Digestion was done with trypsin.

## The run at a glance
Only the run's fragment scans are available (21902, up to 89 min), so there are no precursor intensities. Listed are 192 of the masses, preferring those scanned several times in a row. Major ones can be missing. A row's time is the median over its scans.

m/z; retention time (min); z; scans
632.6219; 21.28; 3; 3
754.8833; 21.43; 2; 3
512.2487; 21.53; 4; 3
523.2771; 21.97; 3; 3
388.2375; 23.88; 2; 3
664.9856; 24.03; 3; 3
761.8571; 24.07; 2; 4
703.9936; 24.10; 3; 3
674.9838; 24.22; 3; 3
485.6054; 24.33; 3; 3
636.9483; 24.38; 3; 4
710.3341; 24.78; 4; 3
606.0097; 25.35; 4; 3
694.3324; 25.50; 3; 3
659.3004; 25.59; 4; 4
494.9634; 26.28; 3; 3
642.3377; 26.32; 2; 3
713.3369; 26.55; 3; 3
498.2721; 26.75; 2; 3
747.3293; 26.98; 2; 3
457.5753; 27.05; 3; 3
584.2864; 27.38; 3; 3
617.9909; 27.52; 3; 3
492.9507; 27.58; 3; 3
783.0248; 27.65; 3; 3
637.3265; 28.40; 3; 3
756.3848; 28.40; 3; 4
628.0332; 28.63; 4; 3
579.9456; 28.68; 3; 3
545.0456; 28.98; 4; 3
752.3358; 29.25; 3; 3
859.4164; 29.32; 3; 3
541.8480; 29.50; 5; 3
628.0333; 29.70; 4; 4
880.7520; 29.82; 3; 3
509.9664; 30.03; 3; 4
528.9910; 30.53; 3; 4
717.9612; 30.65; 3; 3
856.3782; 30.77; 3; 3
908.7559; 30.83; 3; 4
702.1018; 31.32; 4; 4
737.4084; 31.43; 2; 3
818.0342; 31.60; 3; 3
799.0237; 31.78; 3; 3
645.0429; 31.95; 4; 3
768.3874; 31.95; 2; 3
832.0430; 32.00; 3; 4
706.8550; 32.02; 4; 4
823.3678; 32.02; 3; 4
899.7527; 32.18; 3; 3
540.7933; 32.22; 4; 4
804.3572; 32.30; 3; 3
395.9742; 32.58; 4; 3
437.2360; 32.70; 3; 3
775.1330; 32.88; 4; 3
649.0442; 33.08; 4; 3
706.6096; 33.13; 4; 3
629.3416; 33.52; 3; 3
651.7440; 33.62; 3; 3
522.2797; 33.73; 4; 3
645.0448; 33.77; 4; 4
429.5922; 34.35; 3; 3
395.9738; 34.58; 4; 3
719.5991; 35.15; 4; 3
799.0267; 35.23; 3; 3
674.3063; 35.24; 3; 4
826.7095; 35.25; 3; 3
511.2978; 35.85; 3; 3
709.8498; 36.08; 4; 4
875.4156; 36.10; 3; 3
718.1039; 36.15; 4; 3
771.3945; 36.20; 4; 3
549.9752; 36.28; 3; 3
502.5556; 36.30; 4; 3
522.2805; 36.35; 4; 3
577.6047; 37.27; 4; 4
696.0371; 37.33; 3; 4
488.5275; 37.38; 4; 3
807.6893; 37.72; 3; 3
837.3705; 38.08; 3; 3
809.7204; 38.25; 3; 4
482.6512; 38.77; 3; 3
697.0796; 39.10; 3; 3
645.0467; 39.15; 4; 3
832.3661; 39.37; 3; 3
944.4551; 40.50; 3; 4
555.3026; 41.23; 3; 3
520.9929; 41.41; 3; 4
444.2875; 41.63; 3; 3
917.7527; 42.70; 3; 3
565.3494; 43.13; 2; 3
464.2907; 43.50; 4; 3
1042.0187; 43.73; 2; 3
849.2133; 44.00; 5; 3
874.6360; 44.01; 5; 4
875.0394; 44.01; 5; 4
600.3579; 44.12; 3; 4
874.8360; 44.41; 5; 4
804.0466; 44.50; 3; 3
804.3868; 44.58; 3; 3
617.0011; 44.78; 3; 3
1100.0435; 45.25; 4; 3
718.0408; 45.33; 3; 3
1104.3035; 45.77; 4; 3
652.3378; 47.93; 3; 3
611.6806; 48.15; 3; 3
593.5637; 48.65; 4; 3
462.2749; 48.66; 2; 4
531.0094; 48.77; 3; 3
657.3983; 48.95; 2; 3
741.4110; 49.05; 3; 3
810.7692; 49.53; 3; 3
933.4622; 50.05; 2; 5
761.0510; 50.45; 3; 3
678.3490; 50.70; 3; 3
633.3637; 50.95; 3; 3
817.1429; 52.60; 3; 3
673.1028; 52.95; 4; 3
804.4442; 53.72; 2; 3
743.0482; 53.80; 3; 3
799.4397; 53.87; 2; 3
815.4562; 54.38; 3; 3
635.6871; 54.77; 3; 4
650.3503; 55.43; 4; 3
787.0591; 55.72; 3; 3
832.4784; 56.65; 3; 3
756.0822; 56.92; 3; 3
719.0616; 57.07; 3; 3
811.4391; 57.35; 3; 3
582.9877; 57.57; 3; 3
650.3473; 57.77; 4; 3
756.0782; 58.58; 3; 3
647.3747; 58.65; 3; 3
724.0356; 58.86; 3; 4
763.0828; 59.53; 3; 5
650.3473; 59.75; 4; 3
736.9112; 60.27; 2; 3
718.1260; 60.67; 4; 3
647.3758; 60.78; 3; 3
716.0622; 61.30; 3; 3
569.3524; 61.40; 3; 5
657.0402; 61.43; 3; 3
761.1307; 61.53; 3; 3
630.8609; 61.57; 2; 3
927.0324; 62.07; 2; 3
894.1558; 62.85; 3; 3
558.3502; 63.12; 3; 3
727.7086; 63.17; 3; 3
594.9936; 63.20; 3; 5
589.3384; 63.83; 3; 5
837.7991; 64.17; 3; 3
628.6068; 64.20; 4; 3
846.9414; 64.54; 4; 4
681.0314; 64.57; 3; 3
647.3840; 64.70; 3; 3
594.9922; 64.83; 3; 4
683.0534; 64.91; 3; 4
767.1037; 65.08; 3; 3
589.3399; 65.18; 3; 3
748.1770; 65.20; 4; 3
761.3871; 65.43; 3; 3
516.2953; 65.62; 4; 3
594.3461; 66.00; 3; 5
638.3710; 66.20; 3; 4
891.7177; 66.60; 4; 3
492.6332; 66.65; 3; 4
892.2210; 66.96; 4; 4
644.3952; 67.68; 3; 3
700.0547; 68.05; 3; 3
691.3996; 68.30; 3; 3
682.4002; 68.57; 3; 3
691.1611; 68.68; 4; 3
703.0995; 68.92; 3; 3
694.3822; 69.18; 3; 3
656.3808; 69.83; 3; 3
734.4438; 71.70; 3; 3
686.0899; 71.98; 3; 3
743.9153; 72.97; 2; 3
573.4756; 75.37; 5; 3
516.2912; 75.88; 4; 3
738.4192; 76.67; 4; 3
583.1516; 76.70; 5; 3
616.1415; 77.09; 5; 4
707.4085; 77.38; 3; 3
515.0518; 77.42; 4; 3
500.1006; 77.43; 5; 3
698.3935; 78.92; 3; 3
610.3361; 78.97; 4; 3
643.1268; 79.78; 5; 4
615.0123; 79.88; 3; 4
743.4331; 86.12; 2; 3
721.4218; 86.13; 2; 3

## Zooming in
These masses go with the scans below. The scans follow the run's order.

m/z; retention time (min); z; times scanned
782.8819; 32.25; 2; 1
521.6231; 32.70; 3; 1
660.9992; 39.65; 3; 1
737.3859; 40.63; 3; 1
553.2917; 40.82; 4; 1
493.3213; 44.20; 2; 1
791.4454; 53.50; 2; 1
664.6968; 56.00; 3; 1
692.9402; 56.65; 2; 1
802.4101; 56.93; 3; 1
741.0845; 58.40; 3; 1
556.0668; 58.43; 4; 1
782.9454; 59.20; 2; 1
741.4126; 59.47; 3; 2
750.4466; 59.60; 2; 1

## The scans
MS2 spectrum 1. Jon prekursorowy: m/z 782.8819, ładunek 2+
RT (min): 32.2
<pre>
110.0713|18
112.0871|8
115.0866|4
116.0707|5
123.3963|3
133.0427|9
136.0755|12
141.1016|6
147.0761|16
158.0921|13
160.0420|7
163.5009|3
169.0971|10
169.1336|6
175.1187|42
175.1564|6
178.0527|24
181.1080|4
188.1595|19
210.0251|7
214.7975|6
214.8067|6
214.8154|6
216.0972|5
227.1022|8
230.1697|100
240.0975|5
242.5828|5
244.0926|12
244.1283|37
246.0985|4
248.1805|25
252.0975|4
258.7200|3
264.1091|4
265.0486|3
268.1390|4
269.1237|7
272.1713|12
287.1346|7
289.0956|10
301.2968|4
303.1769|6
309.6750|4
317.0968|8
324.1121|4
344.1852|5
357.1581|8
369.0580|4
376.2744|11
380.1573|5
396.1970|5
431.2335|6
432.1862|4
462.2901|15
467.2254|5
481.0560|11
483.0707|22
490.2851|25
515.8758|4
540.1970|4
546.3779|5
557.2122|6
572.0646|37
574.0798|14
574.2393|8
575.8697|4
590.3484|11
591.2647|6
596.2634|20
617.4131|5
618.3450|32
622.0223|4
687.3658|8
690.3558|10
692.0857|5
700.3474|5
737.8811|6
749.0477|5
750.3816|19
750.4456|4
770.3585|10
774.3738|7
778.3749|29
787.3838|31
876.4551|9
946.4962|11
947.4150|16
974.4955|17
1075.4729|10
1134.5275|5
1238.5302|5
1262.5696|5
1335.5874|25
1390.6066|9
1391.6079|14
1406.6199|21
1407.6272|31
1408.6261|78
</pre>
Fragment annotation:
175.1187 → y1 +R
303.1769 → y2 +Q
431.2335 → y3 +Q
591.2647 → y4 +C[Carbamidomethyl]
787.3838 → y6 +PV
947.4150 → y7 +C[Carbamidomethyl]
1075.4729 → y8 +Q
1238.5302 → y9 +Y
490.2851 → b2 +[TMT6plex]-PY
618.3450 → b3 +Q
778.3749 → b4 +C[Carbamidomethyl]
974.4955 → b6 +PV
1134.5275 → b7 +C[Carbamidomethyl]
1262.5696 → b8 +Q
158.0921 → y1-NH3
574.2393 → y4-NH3
770.3585 → y6-NH3
462.2901 → a2
590.3484 → a3
750.3816 → a4
946.4962 → a6
774.3738 → precursor-NH3++
357.1581 → internal C[Carbamidomethyl]PV
112.0871 → immonium R-NH3
133.0427 → immonium C(cam)
136.0755 → immonium Y
230.1697 → whole tag
Peptide matches:
1. [TMT6plex]-PYQC[Carbamidomethyl]PVC[Carbamidomethyl]QQR, 99%

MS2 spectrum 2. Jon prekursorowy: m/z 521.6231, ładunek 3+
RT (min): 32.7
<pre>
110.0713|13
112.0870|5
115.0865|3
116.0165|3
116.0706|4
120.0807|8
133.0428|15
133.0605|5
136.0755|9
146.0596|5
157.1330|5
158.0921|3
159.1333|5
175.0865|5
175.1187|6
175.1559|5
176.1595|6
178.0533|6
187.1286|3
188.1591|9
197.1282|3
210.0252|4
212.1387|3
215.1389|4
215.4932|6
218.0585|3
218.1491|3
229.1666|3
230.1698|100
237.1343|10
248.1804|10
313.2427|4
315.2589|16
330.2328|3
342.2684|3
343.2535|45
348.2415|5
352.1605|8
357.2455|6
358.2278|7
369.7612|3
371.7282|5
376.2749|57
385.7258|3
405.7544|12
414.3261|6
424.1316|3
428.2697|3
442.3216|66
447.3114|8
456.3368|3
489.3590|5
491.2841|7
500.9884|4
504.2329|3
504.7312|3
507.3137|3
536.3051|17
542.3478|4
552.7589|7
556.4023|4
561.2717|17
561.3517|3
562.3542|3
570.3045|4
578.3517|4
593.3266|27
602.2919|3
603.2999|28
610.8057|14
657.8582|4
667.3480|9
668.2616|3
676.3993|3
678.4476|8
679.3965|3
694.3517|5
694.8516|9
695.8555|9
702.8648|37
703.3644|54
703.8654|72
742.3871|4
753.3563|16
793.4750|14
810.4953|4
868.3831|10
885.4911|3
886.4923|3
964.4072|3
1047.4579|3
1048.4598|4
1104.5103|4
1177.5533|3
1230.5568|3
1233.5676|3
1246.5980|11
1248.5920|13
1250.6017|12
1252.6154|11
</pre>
Fragment annotation:
376.2749 → y1 +K[TMT6plex]
536.3051 → y2 +C[Carbamidomethyl]
593.3266 → y3 +G
753.3563 → y4 +C[Carbamidomethyl]
868.3831 → y5 +D
561.2717 → y7++ +PR
610.8057 → y8++ +V
343.2535 → b1 +[TMT6plex]-I
442.3216 → b2 +V
348.2415 → b4++ +PR
810.4953 → b5 +D
405.7544 → b5++
504.2329 → y6-NH3++
1104.5103 → y7-NH3
552.7589 → y7-NH3++
602.2919 → y8-NH3++
678.4476 → b4-NH3
793.4750 → b5-NH3
315.2589 → a1
414.3261 → a2
112.0870 → immonium R-NH3
133.0428 → immonium C(cam)
230.1698 → whole tag
504.7312 → y6-NH3++ M+1
Peptide matches:
1. [TMT6plex]-IVPRDC[Carbamidomethyl]GC[Carbamidomethyl]K[TMT6plex], 99%

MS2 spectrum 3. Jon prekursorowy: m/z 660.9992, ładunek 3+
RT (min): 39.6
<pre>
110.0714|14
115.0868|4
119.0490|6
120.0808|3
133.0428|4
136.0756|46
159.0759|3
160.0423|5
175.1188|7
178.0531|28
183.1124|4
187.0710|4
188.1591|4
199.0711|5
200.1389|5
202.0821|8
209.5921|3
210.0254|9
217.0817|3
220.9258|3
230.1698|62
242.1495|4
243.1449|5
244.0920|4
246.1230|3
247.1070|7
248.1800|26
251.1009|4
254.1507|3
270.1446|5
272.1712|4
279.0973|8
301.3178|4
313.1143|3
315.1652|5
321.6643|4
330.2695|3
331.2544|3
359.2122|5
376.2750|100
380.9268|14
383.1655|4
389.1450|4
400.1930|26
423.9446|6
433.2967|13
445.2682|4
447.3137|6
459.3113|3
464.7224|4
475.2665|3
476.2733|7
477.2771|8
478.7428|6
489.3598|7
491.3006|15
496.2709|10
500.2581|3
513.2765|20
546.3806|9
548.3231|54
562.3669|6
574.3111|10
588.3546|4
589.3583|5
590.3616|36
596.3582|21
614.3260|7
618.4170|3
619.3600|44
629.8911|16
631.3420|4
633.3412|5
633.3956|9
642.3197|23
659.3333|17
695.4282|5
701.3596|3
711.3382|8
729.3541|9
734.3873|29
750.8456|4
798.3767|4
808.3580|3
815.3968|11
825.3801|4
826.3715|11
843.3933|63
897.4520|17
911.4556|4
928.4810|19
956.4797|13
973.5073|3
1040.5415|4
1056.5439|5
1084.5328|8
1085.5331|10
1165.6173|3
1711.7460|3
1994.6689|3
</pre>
Fragment annotation:
376.2750 → y1 +K[TMT6plex]
491.3006 → y2 +D
548.3231 → y3 +G
619.3600 → y4 +A
734.3873 → y5 +D
897.4520 → y6 +Y
400.1930 → b3 +RQD
513.2765 → b4 +I
642.3197 → b5 +E
321.6643 → b5++
729.3541 → b6 +S
843.3933 → b7 +N
956.4797 → b8 +L
478.7428 → b8++
1084.5328 → b9 +Q
383.1655 → b3-NH3
711.3382 → b6-H2O
825.3801 → b7-H2O
826.3715 → b7-NH3
614.3260 → a5
701.3596 → a6
815.3968 → a7
928.4810 → a8
1056.5439 → a9
159.0759 → internal DA-CO
187.0710 → internal DA
199.0711 → internal ES-H2O
202.0821 → internal SN
217.0817 → internal ES
242.1495 → internal LQ
244.0920 → internal QD
251.1009 → internal YD-CO
279.0973 → internal YD
315.1652 → internal SNL
136.0756 → immonium Y
230.1698 → whole tag
1085.5331 → b9 M+1
Peptide matches:
1. RQDIESNLQYDAGDK[TMT6plex], 99%

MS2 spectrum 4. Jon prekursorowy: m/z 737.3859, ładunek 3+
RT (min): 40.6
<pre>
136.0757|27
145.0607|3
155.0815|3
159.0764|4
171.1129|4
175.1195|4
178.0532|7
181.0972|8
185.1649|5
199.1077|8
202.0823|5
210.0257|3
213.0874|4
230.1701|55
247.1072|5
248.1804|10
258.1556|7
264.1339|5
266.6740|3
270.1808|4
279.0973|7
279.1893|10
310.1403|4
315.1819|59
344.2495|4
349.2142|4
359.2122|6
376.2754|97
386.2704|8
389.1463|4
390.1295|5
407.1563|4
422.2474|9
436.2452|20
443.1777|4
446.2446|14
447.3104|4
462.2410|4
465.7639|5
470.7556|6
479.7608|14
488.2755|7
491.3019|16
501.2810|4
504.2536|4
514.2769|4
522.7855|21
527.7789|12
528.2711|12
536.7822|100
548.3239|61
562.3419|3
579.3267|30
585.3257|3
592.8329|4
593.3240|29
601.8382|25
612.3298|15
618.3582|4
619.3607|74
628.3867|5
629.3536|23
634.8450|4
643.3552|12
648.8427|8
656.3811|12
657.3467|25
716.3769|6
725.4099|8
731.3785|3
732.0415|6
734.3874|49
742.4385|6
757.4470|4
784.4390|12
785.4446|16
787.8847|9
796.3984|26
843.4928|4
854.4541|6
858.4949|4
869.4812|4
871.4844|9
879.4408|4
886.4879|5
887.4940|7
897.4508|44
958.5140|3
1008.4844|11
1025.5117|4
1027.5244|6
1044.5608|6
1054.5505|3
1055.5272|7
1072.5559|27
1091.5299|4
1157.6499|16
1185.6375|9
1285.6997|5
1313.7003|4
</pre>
Against scan 3, the neutral mass is about 229.16 Da heavier. Recurring here: scan 3's y1, y2, y3, y4, y5 and y6. Shifted by that mass, divided by the ion's charge: scan 3's b3 to 629.3536, b4 to 742.4385, b5 to 871.4844, b5++ to 436.2452, b6 to 958.5140.
Fragment annotation:
376.2754 → y1 +K[TMT6plex]
491.3019 → y2 +D
548.3239 → y3 +G
619.3607 → y4 +A
734.3874 → y5 +D
897.4508 → y6 +Y
1025.5117 → y7 +Q
386.2704 → b1 +[TMT6plex]-R
629.3536 → b3 +QD
315.1819 → b3++
742.4385 → b4 +I
871.4844 → b5 +E
436.2452 → b5++
958.5140 → b6 +S
479.7608 → b6++
1072.5559 → b7 +N
536.7822 → b7++
1185.6375 → b8 +L
593.3240 → b8++
1313.7003 → b9 +Q
657.3467 → b9++
796.3984 → b11++ +YD
716.3769 → y5-H2O
879.4408 → y6-H2O
1008.4844 → y7-NH3
504.2536 → y7-H2O++
612.3298 → b3-NH3
725.4099 → b4-NH3
854.4541 → b5-NH3
470.7556 → b6-H2O++
1054.5505 → b7-H2O
1055.5272 → b7-NH3
527.7789 → b7-H2O++
528.2711 → b7-NH3++
648.8427 → b9-NH3++
787.8847 → b11-NH3++
843.4928 → a5
1044.5608 → a7
1157.6499 → a8
1285.6997 → a9
731.3785 → precursor-H2O+++
202.0823 → internal SN
279.0973 → internal YD
407.1563 → internal QYD
136.0757 → immonium Y
230.1701 → whole tag
Peptide matches:
1. [TMT6plex]-RQDIESNLQYDAGDK[TMT6plex], 99%

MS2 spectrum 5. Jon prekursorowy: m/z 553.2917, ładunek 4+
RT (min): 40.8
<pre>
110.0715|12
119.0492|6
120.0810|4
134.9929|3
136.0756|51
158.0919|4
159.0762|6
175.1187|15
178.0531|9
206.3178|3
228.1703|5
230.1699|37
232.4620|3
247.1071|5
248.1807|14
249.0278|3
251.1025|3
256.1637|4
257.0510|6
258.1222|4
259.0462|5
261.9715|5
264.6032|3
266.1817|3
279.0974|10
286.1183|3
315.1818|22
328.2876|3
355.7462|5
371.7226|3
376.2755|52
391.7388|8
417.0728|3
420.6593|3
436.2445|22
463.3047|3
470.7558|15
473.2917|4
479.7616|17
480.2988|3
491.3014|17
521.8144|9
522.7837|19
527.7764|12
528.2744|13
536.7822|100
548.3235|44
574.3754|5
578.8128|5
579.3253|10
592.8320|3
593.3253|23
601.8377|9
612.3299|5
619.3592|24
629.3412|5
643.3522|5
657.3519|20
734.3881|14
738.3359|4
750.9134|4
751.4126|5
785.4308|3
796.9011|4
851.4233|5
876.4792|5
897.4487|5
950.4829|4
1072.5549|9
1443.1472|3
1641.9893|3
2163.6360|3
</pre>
The same neutral mass as scan 4, in a different charge state and at about the same time. Shared peaks include scan 4's b8++, b9++, y1, y2, y3, y4, y5 and y6.
Fragment annotation:
376.2755 → y1 +K[TMT6plex]
491.3014 → y2 +D
548.3235 → y3 +G
619.3592 → y4 +A
734.3881 → y5 +D
897.4487 → y6 +Y
315.1818 → b3++ +[TMT6plex]-RQD
371.7226 → b4++ +I
436.2445 → b5++ +E
479.7616 → b6++ +S
1072.5549 → b7 +N
536.7822 → b7++
593.3253 → b8++ +L
657.3519 → b9++ +Q
473.2917 → y2-H2O
612.3299 → b3-NH3
470.7558 → b6-H2O++
527.7764 → b7-H2O++
528.2744 → b7-NH3++
851.4233 → b13-H2O++
251.1025 → internal YD-CO
279.0974 → internal YD
136.0756 → immonium Y
230.1699 → whole tag
Peptide matches:
1. [TMT6plex]-RQDIESNLQYDAGDK[TMT6plex], 99%

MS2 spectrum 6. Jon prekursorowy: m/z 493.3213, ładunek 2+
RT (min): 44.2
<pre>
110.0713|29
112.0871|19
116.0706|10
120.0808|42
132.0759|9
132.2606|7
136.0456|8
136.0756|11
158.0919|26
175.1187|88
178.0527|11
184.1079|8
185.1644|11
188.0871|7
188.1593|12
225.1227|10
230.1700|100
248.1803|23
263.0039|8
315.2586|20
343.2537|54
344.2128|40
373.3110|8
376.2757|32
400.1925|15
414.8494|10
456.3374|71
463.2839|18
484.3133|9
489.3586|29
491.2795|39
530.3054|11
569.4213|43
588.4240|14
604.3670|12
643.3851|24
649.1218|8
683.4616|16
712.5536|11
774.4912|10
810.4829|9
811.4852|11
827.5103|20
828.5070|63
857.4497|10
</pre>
Fragment annotation:
175.1187 → y1 +R
530.3054 → y5
643.3851 → y6 +L
343.2537 → b1 +[TMT6plex]-L
456.3374 → b2 +L
569.4213 → b3 +L
683.4616 → b4 +N
158.0919 → y1-NH3
400.1925 → y4-NH3
315.2586 → a1
484.3133 → precursor-H2O++
112.0871 → immonium R-NH3
230.1700 → whole tag
Peptide matches:
1. [TMT6plex]-LLLNGAR, 65%

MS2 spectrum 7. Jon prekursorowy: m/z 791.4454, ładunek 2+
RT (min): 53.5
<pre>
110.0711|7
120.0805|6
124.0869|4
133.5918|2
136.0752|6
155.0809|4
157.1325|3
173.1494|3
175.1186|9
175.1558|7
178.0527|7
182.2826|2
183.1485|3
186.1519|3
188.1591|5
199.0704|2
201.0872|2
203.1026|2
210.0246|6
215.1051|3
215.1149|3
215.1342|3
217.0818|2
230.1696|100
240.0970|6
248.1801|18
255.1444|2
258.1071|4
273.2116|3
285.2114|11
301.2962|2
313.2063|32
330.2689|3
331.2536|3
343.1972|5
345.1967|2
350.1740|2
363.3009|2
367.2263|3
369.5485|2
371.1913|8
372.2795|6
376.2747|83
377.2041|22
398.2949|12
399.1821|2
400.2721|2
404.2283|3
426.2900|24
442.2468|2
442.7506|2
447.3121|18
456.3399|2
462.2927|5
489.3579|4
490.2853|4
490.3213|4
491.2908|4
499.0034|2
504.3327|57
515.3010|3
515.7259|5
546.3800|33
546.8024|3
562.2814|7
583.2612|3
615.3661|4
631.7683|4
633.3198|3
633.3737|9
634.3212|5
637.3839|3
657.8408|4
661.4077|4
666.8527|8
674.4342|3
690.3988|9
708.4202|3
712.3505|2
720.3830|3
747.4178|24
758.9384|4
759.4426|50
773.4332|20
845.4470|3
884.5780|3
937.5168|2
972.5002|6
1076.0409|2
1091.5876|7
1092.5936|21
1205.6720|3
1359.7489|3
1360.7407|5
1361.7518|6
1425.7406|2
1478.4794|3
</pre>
Fragment annotation:
376.2747 → y1 +K[TMT6plex]
489.3579 → y2 +I
546.3800 → y3 +G
661.4077 → y4 +D
937.5168 → y6 +FE
1091.5876 → y8 +PG
377.2041 → b1 +[TMT6plex]-M[Oxidation]
490.2853 → b2 +I
426.2900 → b2-CH4SO
462.2927 → a2
758.9384 → precursor-CH4SO++
120.0805 → immonium F
230.1696 → whole tag
759.4426 → precursor-CH4SO++ M+1
1092.5936 → y8 M+1
Peptide matches:
1. [TMT6plex]-M[Oxidation]IPGFEDGIK[TMT6plex] with an M+1 precursor, 99%

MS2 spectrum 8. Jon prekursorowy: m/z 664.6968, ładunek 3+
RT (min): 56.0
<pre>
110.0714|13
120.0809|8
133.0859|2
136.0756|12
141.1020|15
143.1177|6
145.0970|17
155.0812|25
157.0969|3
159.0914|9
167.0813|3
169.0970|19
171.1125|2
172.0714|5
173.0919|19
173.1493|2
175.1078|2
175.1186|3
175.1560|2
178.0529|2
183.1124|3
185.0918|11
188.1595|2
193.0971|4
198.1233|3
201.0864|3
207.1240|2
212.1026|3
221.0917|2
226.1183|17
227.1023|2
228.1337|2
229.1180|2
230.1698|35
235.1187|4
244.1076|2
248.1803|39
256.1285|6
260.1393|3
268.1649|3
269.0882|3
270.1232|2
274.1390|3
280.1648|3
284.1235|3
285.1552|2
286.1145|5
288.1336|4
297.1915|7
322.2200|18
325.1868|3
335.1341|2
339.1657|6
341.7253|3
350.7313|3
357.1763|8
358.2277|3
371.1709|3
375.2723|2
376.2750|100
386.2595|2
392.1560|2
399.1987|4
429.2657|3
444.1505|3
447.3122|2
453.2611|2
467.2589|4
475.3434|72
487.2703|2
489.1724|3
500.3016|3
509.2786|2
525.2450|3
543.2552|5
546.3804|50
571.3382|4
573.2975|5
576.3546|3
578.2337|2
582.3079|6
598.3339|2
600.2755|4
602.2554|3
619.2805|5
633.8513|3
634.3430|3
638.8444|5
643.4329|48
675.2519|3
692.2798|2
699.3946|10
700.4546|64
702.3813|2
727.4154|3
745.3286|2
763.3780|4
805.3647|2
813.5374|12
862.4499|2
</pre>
Fragment annotation:
376.2750 → y1 +K[TMT6plex]
475.3434 → y2 +V
546.3804 → y3 +A
643.4329 → y4 +P
322.2200 → y4++
700.4546 → y5 +G
350.7313 → y5++
813.5374 → y6 +L
173.0919 → b2 +TA
274.1390 → b3 +T
155.0812 → b2-H2O
256.1285 → b3-H2O
357.1763 → b4-H2O
543.2552 → b5-H2O
600.2755 → b6-H2O
145.0970 → a2
141.1020 → internal PA-CO
143.1177 → internal LG-CO
169.0970 → internal PA
171.1125 → internal LG
172.0714 → internal NG
193.0971 → internal GY-CO
221.0917 → internal GY
226.1183 → internal GPA
228.1337 → internal NL
244.1076 → internal WG
260.1393 → internal TW-CO
268.1649 → internal LGP
270.1232 → internal TW-H2O
285.1552 → internal GNL
286.1145 → internal NGN
288.1336 → internal TW
325.1868 → internal GPAV
335.1341 → internal GYN
392.1560 → internal GYNG
399.1987 → internal NGNL
136.0756 → immonium Y
159.0914 → immonium W
230.1698 → whole tag
Peptide matches:
1. TATTWGYNGNLLGPAVK[TMT6plex], 99%

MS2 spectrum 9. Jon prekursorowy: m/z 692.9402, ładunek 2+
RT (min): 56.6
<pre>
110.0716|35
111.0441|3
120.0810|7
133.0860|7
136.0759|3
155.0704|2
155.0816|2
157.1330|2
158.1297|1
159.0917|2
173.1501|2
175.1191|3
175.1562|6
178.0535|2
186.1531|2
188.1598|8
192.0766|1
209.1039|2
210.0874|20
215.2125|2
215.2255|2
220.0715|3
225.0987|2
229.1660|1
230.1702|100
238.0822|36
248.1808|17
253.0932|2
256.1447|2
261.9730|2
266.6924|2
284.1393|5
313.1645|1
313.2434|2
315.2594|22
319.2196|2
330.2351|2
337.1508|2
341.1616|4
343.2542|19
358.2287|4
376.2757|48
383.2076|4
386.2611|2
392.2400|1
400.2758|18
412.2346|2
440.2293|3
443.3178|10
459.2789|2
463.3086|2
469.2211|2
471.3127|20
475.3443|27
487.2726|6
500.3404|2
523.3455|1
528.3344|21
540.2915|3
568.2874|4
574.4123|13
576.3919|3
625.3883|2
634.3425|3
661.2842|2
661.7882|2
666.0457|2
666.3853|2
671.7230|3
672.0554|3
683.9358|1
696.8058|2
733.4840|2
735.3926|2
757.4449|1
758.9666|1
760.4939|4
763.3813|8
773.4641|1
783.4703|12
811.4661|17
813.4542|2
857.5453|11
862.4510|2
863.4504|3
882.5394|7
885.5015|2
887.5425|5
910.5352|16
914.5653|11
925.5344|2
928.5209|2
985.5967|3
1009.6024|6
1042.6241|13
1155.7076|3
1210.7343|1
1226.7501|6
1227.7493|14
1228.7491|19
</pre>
Fragment annotation:
376.2757 → y1 +K[TMT6plex]
475.3443 → y2 +V
574.4123 → y3 +V
760.4939 → y4 +W
857.5453 → y5 +P
914.5653 → y6 +G
985.5967 → y7 +A
1042.6241 → y8 +G
343.2542 → b1 +[TMT6plex]-I
400.2758 → b2 +G
471.3127 → b3 +A
528.3344 → b4 +G
625.3883 → b5 +P
811.4661 → b6 +W
910.5352 → b7 +V
1009.6024 → b8 +V
315.2594 → a1
443.3178 → a3
500.3404 → a4
783.4703 → a6
882.5394 → a7
683.9358 → precursor-H2O++
341.1616 → internal GPW
383.2076 → internal PWV
440.2293 → internal GPWV
159.0917 → immonium W
230.1702 → whole tag
Peptide matches:
1. [TMT6plex]-IGAGPWVVK[TMT6plex], 99%

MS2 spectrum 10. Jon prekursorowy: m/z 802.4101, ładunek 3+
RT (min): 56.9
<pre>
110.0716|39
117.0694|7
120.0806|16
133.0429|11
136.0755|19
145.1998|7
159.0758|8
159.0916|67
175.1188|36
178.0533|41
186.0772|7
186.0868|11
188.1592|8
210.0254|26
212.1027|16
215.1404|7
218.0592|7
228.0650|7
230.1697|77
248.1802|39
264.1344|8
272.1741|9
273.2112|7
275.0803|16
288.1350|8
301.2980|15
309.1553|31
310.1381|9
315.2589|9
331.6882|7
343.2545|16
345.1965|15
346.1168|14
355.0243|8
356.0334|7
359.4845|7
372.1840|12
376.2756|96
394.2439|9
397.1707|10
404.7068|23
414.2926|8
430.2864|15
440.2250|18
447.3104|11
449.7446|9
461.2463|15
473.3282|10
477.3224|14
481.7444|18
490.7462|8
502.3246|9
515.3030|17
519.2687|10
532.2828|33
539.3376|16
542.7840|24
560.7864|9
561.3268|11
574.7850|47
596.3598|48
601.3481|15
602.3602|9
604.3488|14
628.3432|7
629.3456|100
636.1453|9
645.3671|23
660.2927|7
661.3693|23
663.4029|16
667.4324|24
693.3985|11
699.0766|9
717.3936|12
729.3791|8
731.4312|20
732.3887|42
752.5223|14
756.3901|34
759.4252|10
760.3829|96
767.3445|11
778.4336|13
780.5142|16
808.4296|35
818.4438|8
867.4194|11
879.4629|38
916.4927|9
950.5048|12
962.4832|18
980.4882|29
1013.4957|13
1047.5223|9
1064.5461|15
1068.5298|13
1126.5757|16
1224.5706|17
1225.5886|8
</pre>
Fragment annotation:
175.1188 → y1 +R
461.2463 → y4 +SQA
532.2828 → y5 +A
645.3671 → y6 +L
808.4296 → y7 +Y
879.4629 → y8 +A
950.5048 → y9 +A
1064.5461 → y10 +N
1224.5706 → y11 +C[Carbamidomethyl]
345.1965 → b1 +[TMT6plex]-D
515.3030 → b3 +LG
629.3456 → b4 +N
760.3829 → b5 +M
1068.5298 → b8 +PPN
628.3432 → y6-NH3
1047.5223 → y10-NH3
430.2864 → a2
601.3481 → a4
732.3887 → a5
309.1553 → internal PPN
346.1168 → internal C[Carbamidomethyl]NA
133.0429 → immonium C(cam)
136.0755 → immonium Y
230.1697 → whole tag
Peptide matches:
1. [TMT6plex]-DLGNMPPNIC[Carbamidomethyl]NAAYLASQAR, 90%

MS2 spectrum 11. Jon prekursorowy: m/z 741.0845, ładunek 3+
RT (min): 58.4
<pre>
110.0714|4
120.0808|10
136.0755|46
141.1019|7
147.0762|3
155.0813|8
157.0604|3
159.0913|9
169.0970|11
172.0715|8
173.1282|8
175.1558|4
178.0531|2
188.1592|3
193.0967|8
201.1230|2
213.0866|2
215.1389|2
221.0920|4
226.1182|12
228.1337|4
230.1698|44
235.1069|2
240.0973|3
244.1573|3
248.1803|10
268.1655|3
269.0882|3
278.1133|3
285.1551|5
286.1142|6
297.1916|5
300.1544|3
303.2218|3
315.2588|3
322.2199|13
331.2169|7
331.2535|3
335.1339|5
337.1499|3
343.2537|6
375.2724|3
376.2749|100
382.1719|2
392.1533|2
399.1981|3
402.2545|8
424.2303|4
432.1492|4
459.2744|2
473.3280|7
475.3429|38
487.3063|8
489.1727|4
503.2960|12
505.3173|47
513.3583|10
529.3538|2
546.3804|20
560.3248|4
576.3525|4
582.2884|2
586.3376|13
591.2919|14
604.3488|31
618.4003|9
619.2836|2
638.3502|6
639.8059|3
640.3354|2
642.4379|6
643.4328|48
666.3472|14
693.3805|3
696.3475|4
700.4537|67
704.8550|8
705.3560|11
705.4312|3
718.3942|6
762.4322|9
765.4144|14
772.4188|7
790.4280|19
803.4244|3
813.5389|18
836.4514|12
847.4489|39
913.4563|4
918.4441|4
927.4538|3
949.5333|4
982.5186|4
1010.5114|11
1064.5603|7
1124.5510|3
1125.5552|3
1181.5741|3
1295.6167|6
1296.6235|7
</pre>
Against scan 8, this peptide measures about 229.16 Da heavier. Shared peaks include that scan's y1, y2, y3, y4, y4++, y5 and y6. Shifted by that mass: scan 8's b2 to 402.2545, b3 to 503.2960.
Fragment annotation:
376.2749 → y1 +K[TMT6plex]
475.3429 → y2 +V
546.3804 → y3 +A
643.4328 → y4 +P
322.2199 → y4++
700.4537 → y5 +G
813.5389 → y6 +L
331.2169 → b1 +[TMT6plex]-T
402.2545 → b2 +A
503.2960 → b3 +T
604.3488 → b4 +T
790.4280 → b5 +W
847.4489 → b6 +G
1010.5114 → b7 +Y
1124.5510 → b8 +N
1181.5741 → b9 +G
1295.6167 → b10 +N
529.3538 → y3-NH3
586.3376 → b4-H2O
772.4188 → b5-H2O
303.2218 → a1
576.3525 → a4
762.4322 → a5
982.5186 → a7
141.1019 → internal PA-CO
155.0813 → internal GP
169.0970 → internal PA
172.0715 → internal NG
193.0967 → internal GY-CO
221.0920 → internal GY
226.1182 → internal GPA
228.1337 → internal NL
268.1655 → internal LGP
278.1133 → internal YN
285.1551 → internal GNL
286.1142 → internal NGN
335.1339 → internal GYN
392.1533 → internal GYNG
399.1981 → internal NGNL
136.0755 → immonium Y
159.0913 → immonium W
230.1698 → whole tag
1125.5552 → b8 M+1
1296.6235 → b10 M+1
Peptide matches:
1. [TMT6plex]-TATTWGYNGNLLGPAVK[TMT6plex], 99%

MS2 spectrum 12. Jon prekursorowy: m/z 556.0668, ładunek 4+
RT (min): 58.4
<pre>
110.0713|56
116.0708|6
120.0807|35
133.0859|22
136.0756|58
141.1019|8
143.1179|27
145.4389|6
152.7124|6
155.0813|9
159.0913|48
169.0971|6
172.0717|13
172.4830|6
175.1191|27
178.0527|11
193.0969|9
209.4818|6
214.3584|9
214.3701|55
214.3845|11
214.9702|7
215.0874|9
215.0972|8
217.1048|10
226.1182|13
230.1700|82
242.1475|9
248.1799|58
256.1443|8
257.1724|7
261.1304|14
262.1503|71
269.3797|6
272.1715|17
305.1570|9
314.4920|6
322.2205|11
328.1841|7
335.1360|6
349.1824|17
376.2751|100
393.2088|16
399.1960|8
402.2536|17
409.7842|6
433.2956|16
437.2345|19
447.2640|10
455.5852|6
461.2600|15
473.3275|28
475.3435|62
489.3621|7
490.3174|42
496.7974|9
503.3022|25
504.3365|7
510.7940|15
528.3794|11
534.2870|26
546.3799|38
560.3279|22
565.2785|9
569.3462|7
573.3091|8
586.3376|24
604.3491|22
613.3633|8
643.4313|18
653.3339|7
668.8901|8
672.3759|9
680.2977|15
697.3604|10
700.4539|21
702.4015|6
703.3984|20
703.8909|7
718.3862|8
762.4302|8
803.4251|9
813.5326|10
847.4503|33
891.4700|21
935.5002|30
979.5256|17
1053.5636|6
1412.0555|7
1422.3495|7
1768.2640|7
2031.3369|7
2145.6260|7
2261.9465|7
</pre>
Same neutral mass as scan 11, in a different charge state and at about the same time. Shared peaks include that scan's b6, y1, y2, y3, y4, y4++, y5 and y6.
Fragment annotation:
376.2751 → y1 +K[TMT6plex]
475.3435 → y2 +V
546.3799 → y3 +A
643.4313 → y4 +P
322.2205 → y4++
700.4539 → y5 +G
813.5326 → y6 +L
402.2536 → b2 +[TMT6plex]-TA
503.3022 → b3 +T
604.3491 → b4 +T
847.4503 → b6 +WG
586.3376 → b4-H2O
226.1182 → internal GPA
335.1360 → internal GYN
399.1960 → internal NGNL
136.0756 → immonium Y
159.0913 → immonium W
230.1700 → whole tag
Peptide matches:
1. [TMT6plex]-TATTWGYNGNLLGPAVK[TMT6plex], 99%

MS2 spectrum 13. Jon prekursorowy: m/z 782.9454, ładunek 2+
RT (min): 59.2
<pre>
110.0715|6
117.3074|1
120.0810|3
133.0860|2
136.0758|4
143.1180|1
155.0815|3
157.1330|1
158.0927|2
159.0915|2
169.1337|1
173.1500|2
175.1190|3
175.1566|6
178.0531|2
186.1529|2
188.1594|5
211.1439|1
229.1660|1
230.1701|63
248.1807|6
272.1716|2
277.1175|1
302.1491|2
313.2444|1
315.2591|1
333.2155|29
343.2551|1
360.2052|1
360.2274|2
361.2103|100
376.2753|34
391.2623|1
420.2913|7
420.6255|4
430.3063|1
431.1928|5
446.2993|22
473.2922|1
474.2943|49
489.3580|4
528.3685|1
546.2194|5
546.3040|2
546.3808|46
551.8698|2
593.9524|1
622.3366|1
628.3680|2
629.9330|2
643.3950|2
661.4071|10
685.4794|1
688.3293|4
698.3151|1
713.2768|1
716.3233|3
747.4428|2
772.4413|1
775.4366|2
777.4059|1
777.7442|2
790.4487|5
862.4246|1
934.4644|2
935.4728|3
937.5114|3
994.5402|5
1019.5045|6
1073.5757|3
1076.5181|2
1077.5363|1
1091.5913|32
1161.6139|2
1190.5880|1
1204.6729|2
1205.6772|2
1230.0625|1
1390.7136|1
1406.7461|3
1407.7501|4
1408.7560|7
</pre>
Fragment annotation:
376.2753 → y1 +K[TMT6plex]
489.3580 → y2 +I
546.3808 → y3 +G
661.4071 → y4 +D
790.4487 → y5 +E
937.5114 → y6 +F
994.5402 → y7 +G
1091.5913 → y8 +P
546.3040 → y8++
1204.6729 → y9 +I
361.2103 → b1 +[TMT6plex]-M
474.2943 → b2 +I
628.3680 → b4 +PG
775.4366 → b5 +F
1019.5045 → b7 +ED
1076.5181 → b8 +G
528.3685 → y3-H2O
643.3950 → y4-H2O
772.4413 → y5-H2O
1073.5757 → y8-H2O
333.2155 → a1
446.2993 → a2
747.4428 → a5
155.0815 → internal PG
211.1439 → internal IP
277.1175 → internal FE
302.1491 → internal PGF
431.1928 → internal PGFE
546.2194 → internal PGFED
120.0810 → immonium F
230.1701 → whole tag
1205.6772 → y9 M+1
Peptide matches:
1. [TMT6plex]-MIPGFEDGIK[TMT6plex], 99%

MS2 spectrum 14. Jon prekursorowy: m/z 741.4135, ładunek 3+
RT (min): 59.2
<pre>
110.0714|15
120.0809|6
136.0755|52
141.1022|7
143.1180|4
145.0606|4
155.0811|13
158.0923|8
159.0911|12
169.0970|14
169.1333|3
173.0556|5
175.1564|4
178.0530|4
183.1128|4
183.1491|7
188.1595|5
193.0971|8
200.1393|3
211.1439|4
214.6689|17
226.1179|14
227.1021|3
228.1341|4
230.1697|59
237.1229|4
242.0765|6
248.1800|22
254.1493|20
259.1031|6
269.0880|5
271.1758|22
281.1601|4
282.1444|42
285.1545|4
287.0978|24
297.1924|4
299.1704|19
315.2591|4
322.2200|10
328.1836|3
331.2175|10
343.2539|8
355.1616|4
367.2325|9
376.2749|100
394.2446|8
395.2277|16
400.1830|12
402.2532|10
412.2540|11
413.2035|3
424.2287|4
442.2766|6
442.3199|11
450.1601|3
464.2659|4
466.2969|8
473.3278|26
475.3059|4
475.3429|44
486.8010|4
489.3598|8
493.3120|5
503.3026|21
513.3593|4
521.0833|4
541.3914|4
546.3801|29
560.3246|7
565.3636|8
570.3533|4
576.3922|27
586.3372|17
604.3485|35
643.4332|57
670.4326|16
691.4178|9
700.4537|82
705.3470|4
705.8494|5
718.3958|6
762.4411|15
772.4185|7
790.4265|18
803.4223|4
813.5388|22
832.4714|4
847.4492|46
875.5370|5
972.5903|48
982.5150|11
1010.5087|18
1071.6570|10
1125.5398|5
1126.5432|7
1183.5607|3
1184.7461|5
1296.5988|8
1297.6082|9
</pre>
Relative to scan 12, the neutral mass is about 0.98 Da heavier. Recurring here: that scan's b6, y1, y2, y3, y4, y4++, y5 and y6.
Fragment annotation:
376.2749 → y1 +K[TMT6plex]
475.3429 → y2 +V
546.3801 → y3 +A
643.4332 → y4 +P
322.2200 → y4++
700.4537 → y5 +G
813.5388 → y6 +L
331.2175 → b1 +[TMT6plex]-T
402.2532 → b2 +A
503.3026 → b3 +T
604.3485 → b4 +T
790.4265 → b5 +W
847.4492 → b6 +G
1010.5087 → b7 +Y
1125.5398 → b8 +N[Deamidated]
1296.5988 → b10 +GN
586.3372 → b4-H2O
772.4185 → b5-H2O
475.3059 → a3
982.5150 → a7
141.1022 → internal PA-CO
145.0606 → internal N[Deamidated]G-CO
155.0811 → internal GP
169.0970 → internal PA
173.0556 → internal N[Deamidated]G
200.1393 → internal NL-CO
226.1179 → internal GPA
228.1341 → internal NL
285.1545 → internal GNL
287.0978 → internal N[Deamidated]GN
400.1830 → internal N[Deamidated]GNL
450.1601 → internal YN[Deamidated]GN
136.0755 → immonium Y
159.0911 → immonium W
230.1697 → whole tag
1126.5432 → b8 M+1
1297.6082 → b10 M+1
Peptide matches:
1. [TMT6plex]-TATTWGYN[Deamidated]GNLLGPAVK[TMT6plex], 98%

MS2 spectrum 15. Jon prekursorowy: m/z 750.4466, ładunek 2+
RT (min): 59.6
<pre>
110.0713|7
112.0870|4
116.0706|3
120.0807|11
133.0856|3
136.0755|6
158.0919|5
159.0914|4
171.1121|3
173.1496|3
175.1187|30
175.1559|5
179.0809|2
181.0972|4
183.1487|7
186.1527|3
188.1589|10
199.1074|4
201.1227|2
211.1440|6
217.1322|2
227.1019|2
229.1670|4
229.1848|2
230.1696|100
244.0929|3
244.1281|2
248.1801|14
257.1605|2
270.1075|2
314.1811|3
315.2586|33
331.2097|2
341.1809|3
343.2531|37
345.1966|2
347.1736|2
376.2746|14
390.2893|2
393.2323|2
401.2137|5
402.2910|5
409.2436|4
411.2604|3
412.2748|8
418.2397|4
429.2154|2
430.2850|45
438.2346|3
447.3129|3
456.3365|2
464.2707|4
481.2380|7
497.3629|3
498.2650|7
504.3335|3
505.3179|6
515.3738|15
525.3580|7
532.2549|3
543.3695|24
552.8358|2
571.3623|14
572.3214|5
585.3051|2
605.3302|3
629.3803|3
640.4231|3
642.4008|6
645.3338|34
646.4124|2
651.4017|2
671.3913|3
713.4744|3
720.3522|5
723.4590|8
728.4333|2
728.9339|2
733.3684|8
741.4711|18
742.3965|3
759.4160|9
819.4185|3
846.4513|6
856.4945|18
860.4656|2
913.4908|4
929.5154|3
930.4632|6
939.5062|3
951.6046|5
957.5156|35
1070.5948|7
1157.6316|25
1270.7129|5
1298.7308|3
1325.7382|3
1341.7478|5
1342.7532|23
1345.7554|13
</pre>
Fragment annotation:
175.1187 → y1 +R
331.2097 → y3 +GV
418.2397 → y4 +S
759.4160 → y7 +PIM
860.4656 → y8 +T
957.5156 → y9 +P
1070.5948 → y10 +L
1157.6316 → y11 +S
343.2531 → b1 +[TMT6plex]-I
430.2850 → b2 +S
543.3695 → b3 +L
640.4231 → b4 +P
741.4711 → b5 +T
951.6046 → b7 +PI
158.0919 → y1-NH3
257.1605 → y2-NH3
314.1811 → y3-NH3
401.2137 → y4-NH3
532.2549 → y5-NH3
645.3338 → y6-NH3
742.3965 → y7-NH3
939.5062 → y9-H2O
412.2748 → b2-H2O
525.3580 → b3-H2O
723.4590 → b5-H2O
315.2586 → a1
402.2910 → a2
515.3738 → a3
713.4744 → a5
171.1121 → internal PT-CO
181.0972 → internal PT-H2O
183.1487 → internal LP-CO
199.1074 → internal PT
201.1227 → internal SL
211.1440 → internal LP
244.1281 → internal SGV
409.2436 → internal LPTP
429.2154 → internal PIMS
585.3051 → internal PIMSGV
112.0870 → immonium R-NH3
230.1696 → whole tag
Peptide matches:
1. [TMT6plex]-ISLPTPIMSGVR, 99%

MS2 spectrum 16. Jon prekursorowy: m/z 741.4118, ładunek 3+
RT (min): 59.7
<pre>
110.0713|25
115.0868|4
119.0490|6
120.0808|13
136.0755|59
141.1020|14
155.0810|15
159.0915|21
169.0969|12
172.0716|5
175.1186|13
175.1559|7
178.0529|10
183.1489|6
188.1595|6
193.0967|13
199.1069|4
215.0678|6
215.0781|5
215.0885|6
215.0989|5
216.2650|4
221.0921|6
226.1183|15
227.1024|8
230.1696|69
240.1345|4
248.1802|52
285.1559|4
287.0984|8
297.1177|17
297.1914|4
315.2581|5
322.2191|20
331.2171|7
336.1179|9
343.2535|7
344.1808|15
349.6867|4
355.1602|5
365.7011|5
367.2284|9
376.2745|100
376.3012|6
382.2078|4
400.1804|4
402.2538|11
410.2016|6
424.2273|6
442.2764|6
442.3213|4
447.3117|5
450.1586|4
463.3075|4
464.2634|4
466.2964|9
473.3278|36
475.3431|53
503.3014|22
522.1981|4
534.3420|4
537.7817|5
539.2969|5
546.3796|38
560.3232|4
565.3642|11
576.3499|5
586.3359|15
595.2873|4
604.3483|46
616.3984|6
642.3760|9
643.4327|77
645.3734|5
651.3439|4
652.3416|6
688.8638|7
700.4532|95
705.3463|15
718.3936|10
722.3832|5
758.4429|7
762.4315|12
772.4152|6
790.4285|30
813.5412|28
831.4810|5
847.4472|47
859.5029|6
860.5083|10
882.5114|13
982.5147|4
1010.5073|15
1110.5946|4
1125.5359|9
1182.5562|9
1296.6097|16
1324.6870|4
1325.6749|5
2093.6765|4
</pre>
The same precursor as scan 14 and at about the same time. Recurring here: scan 14's b10, y1, y2, y3, y4, y4++, y5 and y6.
Fragment annotation:
376.2745 → y1 +K[TMT6plex]
475.3431 → y2 +V
546.3796 → y3 +A
643.4327 → y4 +P
322.2191 → y4++
700.4532 → y5 +G
813.5412 → y6 +L
331.2171 → b1 +[TMT6plex]-T
402.2538 → b2 +A
503.3014 → b3 +T
604.3483 → b4 +T
790.4285 → b5 +W
847.4472 → b6 +G
1010.5073 → b7 +Y
1125.5359 → b8 +N[Deamidated]
1182.5562 → b9 +G
1296.6097 → b10 +N
586.3359 → b4-H2O
772.4152 → b5-H2O
576.3499 → a4
762.4315 → a5
982.5147 → a7
141.1020 → internal PA-CO
155.0810 → internal GP
169.0969 → internal PA
172.0716 → internal GN
193.0967 → internal GY-CO
221.0921 → internal GY
226.1183 → internal GPA
285.1559 → internal GNL
287.0984 → internal N[Deamidated]GN
336.1179 → internal GYN[Deamidated]
400.1804 → internal N[Deamidated]GNL
450.1586 → internal YN[Deamidated]GN
522.1981 → internal WGYN[Deamidated]
136.0755 → immonium Y
159.0915 → immonium W
230.1696 → whole tag
Peptide matches:
1. [TMT6plex]-TATTWGYN[Deamidated]GNLLGPAVK[TMT6plex], 99%

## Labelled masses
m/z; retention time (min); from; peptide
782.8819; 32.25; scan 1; [TMT6plex]-PYQC[Carbamidomethyl]PVC[Carbamidomethyl]QQR
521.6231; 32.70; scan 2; [TMT6plex]-IVPRDC[Carbamidomethyl]GC[Carbamidomethyl]K[TMT6plex]
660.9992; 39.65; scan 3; RQDIESNLQYDAGDK[TMT6plex]
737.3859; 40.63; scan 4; [TMT6plex]-RQDIESNLQYDAGDK[TMT6plex]
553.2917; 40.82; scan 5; [TMT6plex]-RQDIESNLQYDAGDK[TMT6plex]
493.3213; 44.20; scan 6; [TMT6plex]-LLLNGAR (uncertain)
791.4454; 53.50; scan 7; [TMT6plex]-M[Oxidation]IPGFEDGIK[TMT6plex] with an M+1 precursor
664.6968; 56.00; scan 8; TATTWGYNGNLLGPAVK[TMT6plex]
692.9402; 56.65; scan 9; [TMT6plex]-IGAGPWVVK[TMT6plex]
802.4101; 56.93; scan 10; [TMT6plex]-DLGNMPPNIC[Carbamidomethyl]NAAYLASQAR
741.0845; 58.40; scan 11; [TMT6plex]-TATTWGYNGNLLGPAVK[TMT6plex]
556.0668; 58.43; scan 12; [TMT6plex]-TATTWGYNGNLLGPAVK[TMT6plex]
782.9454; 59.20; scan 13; [TMT6plex]-MIPGFEDGIK[TMT6plex]
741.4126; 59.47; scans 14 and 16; [TMT6plex]-TATTWGYN[Deamidated]GNLLGPAVK[TMT6plex]
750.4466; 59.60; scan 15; [TMT6plex]-ISLPTPIMSGVR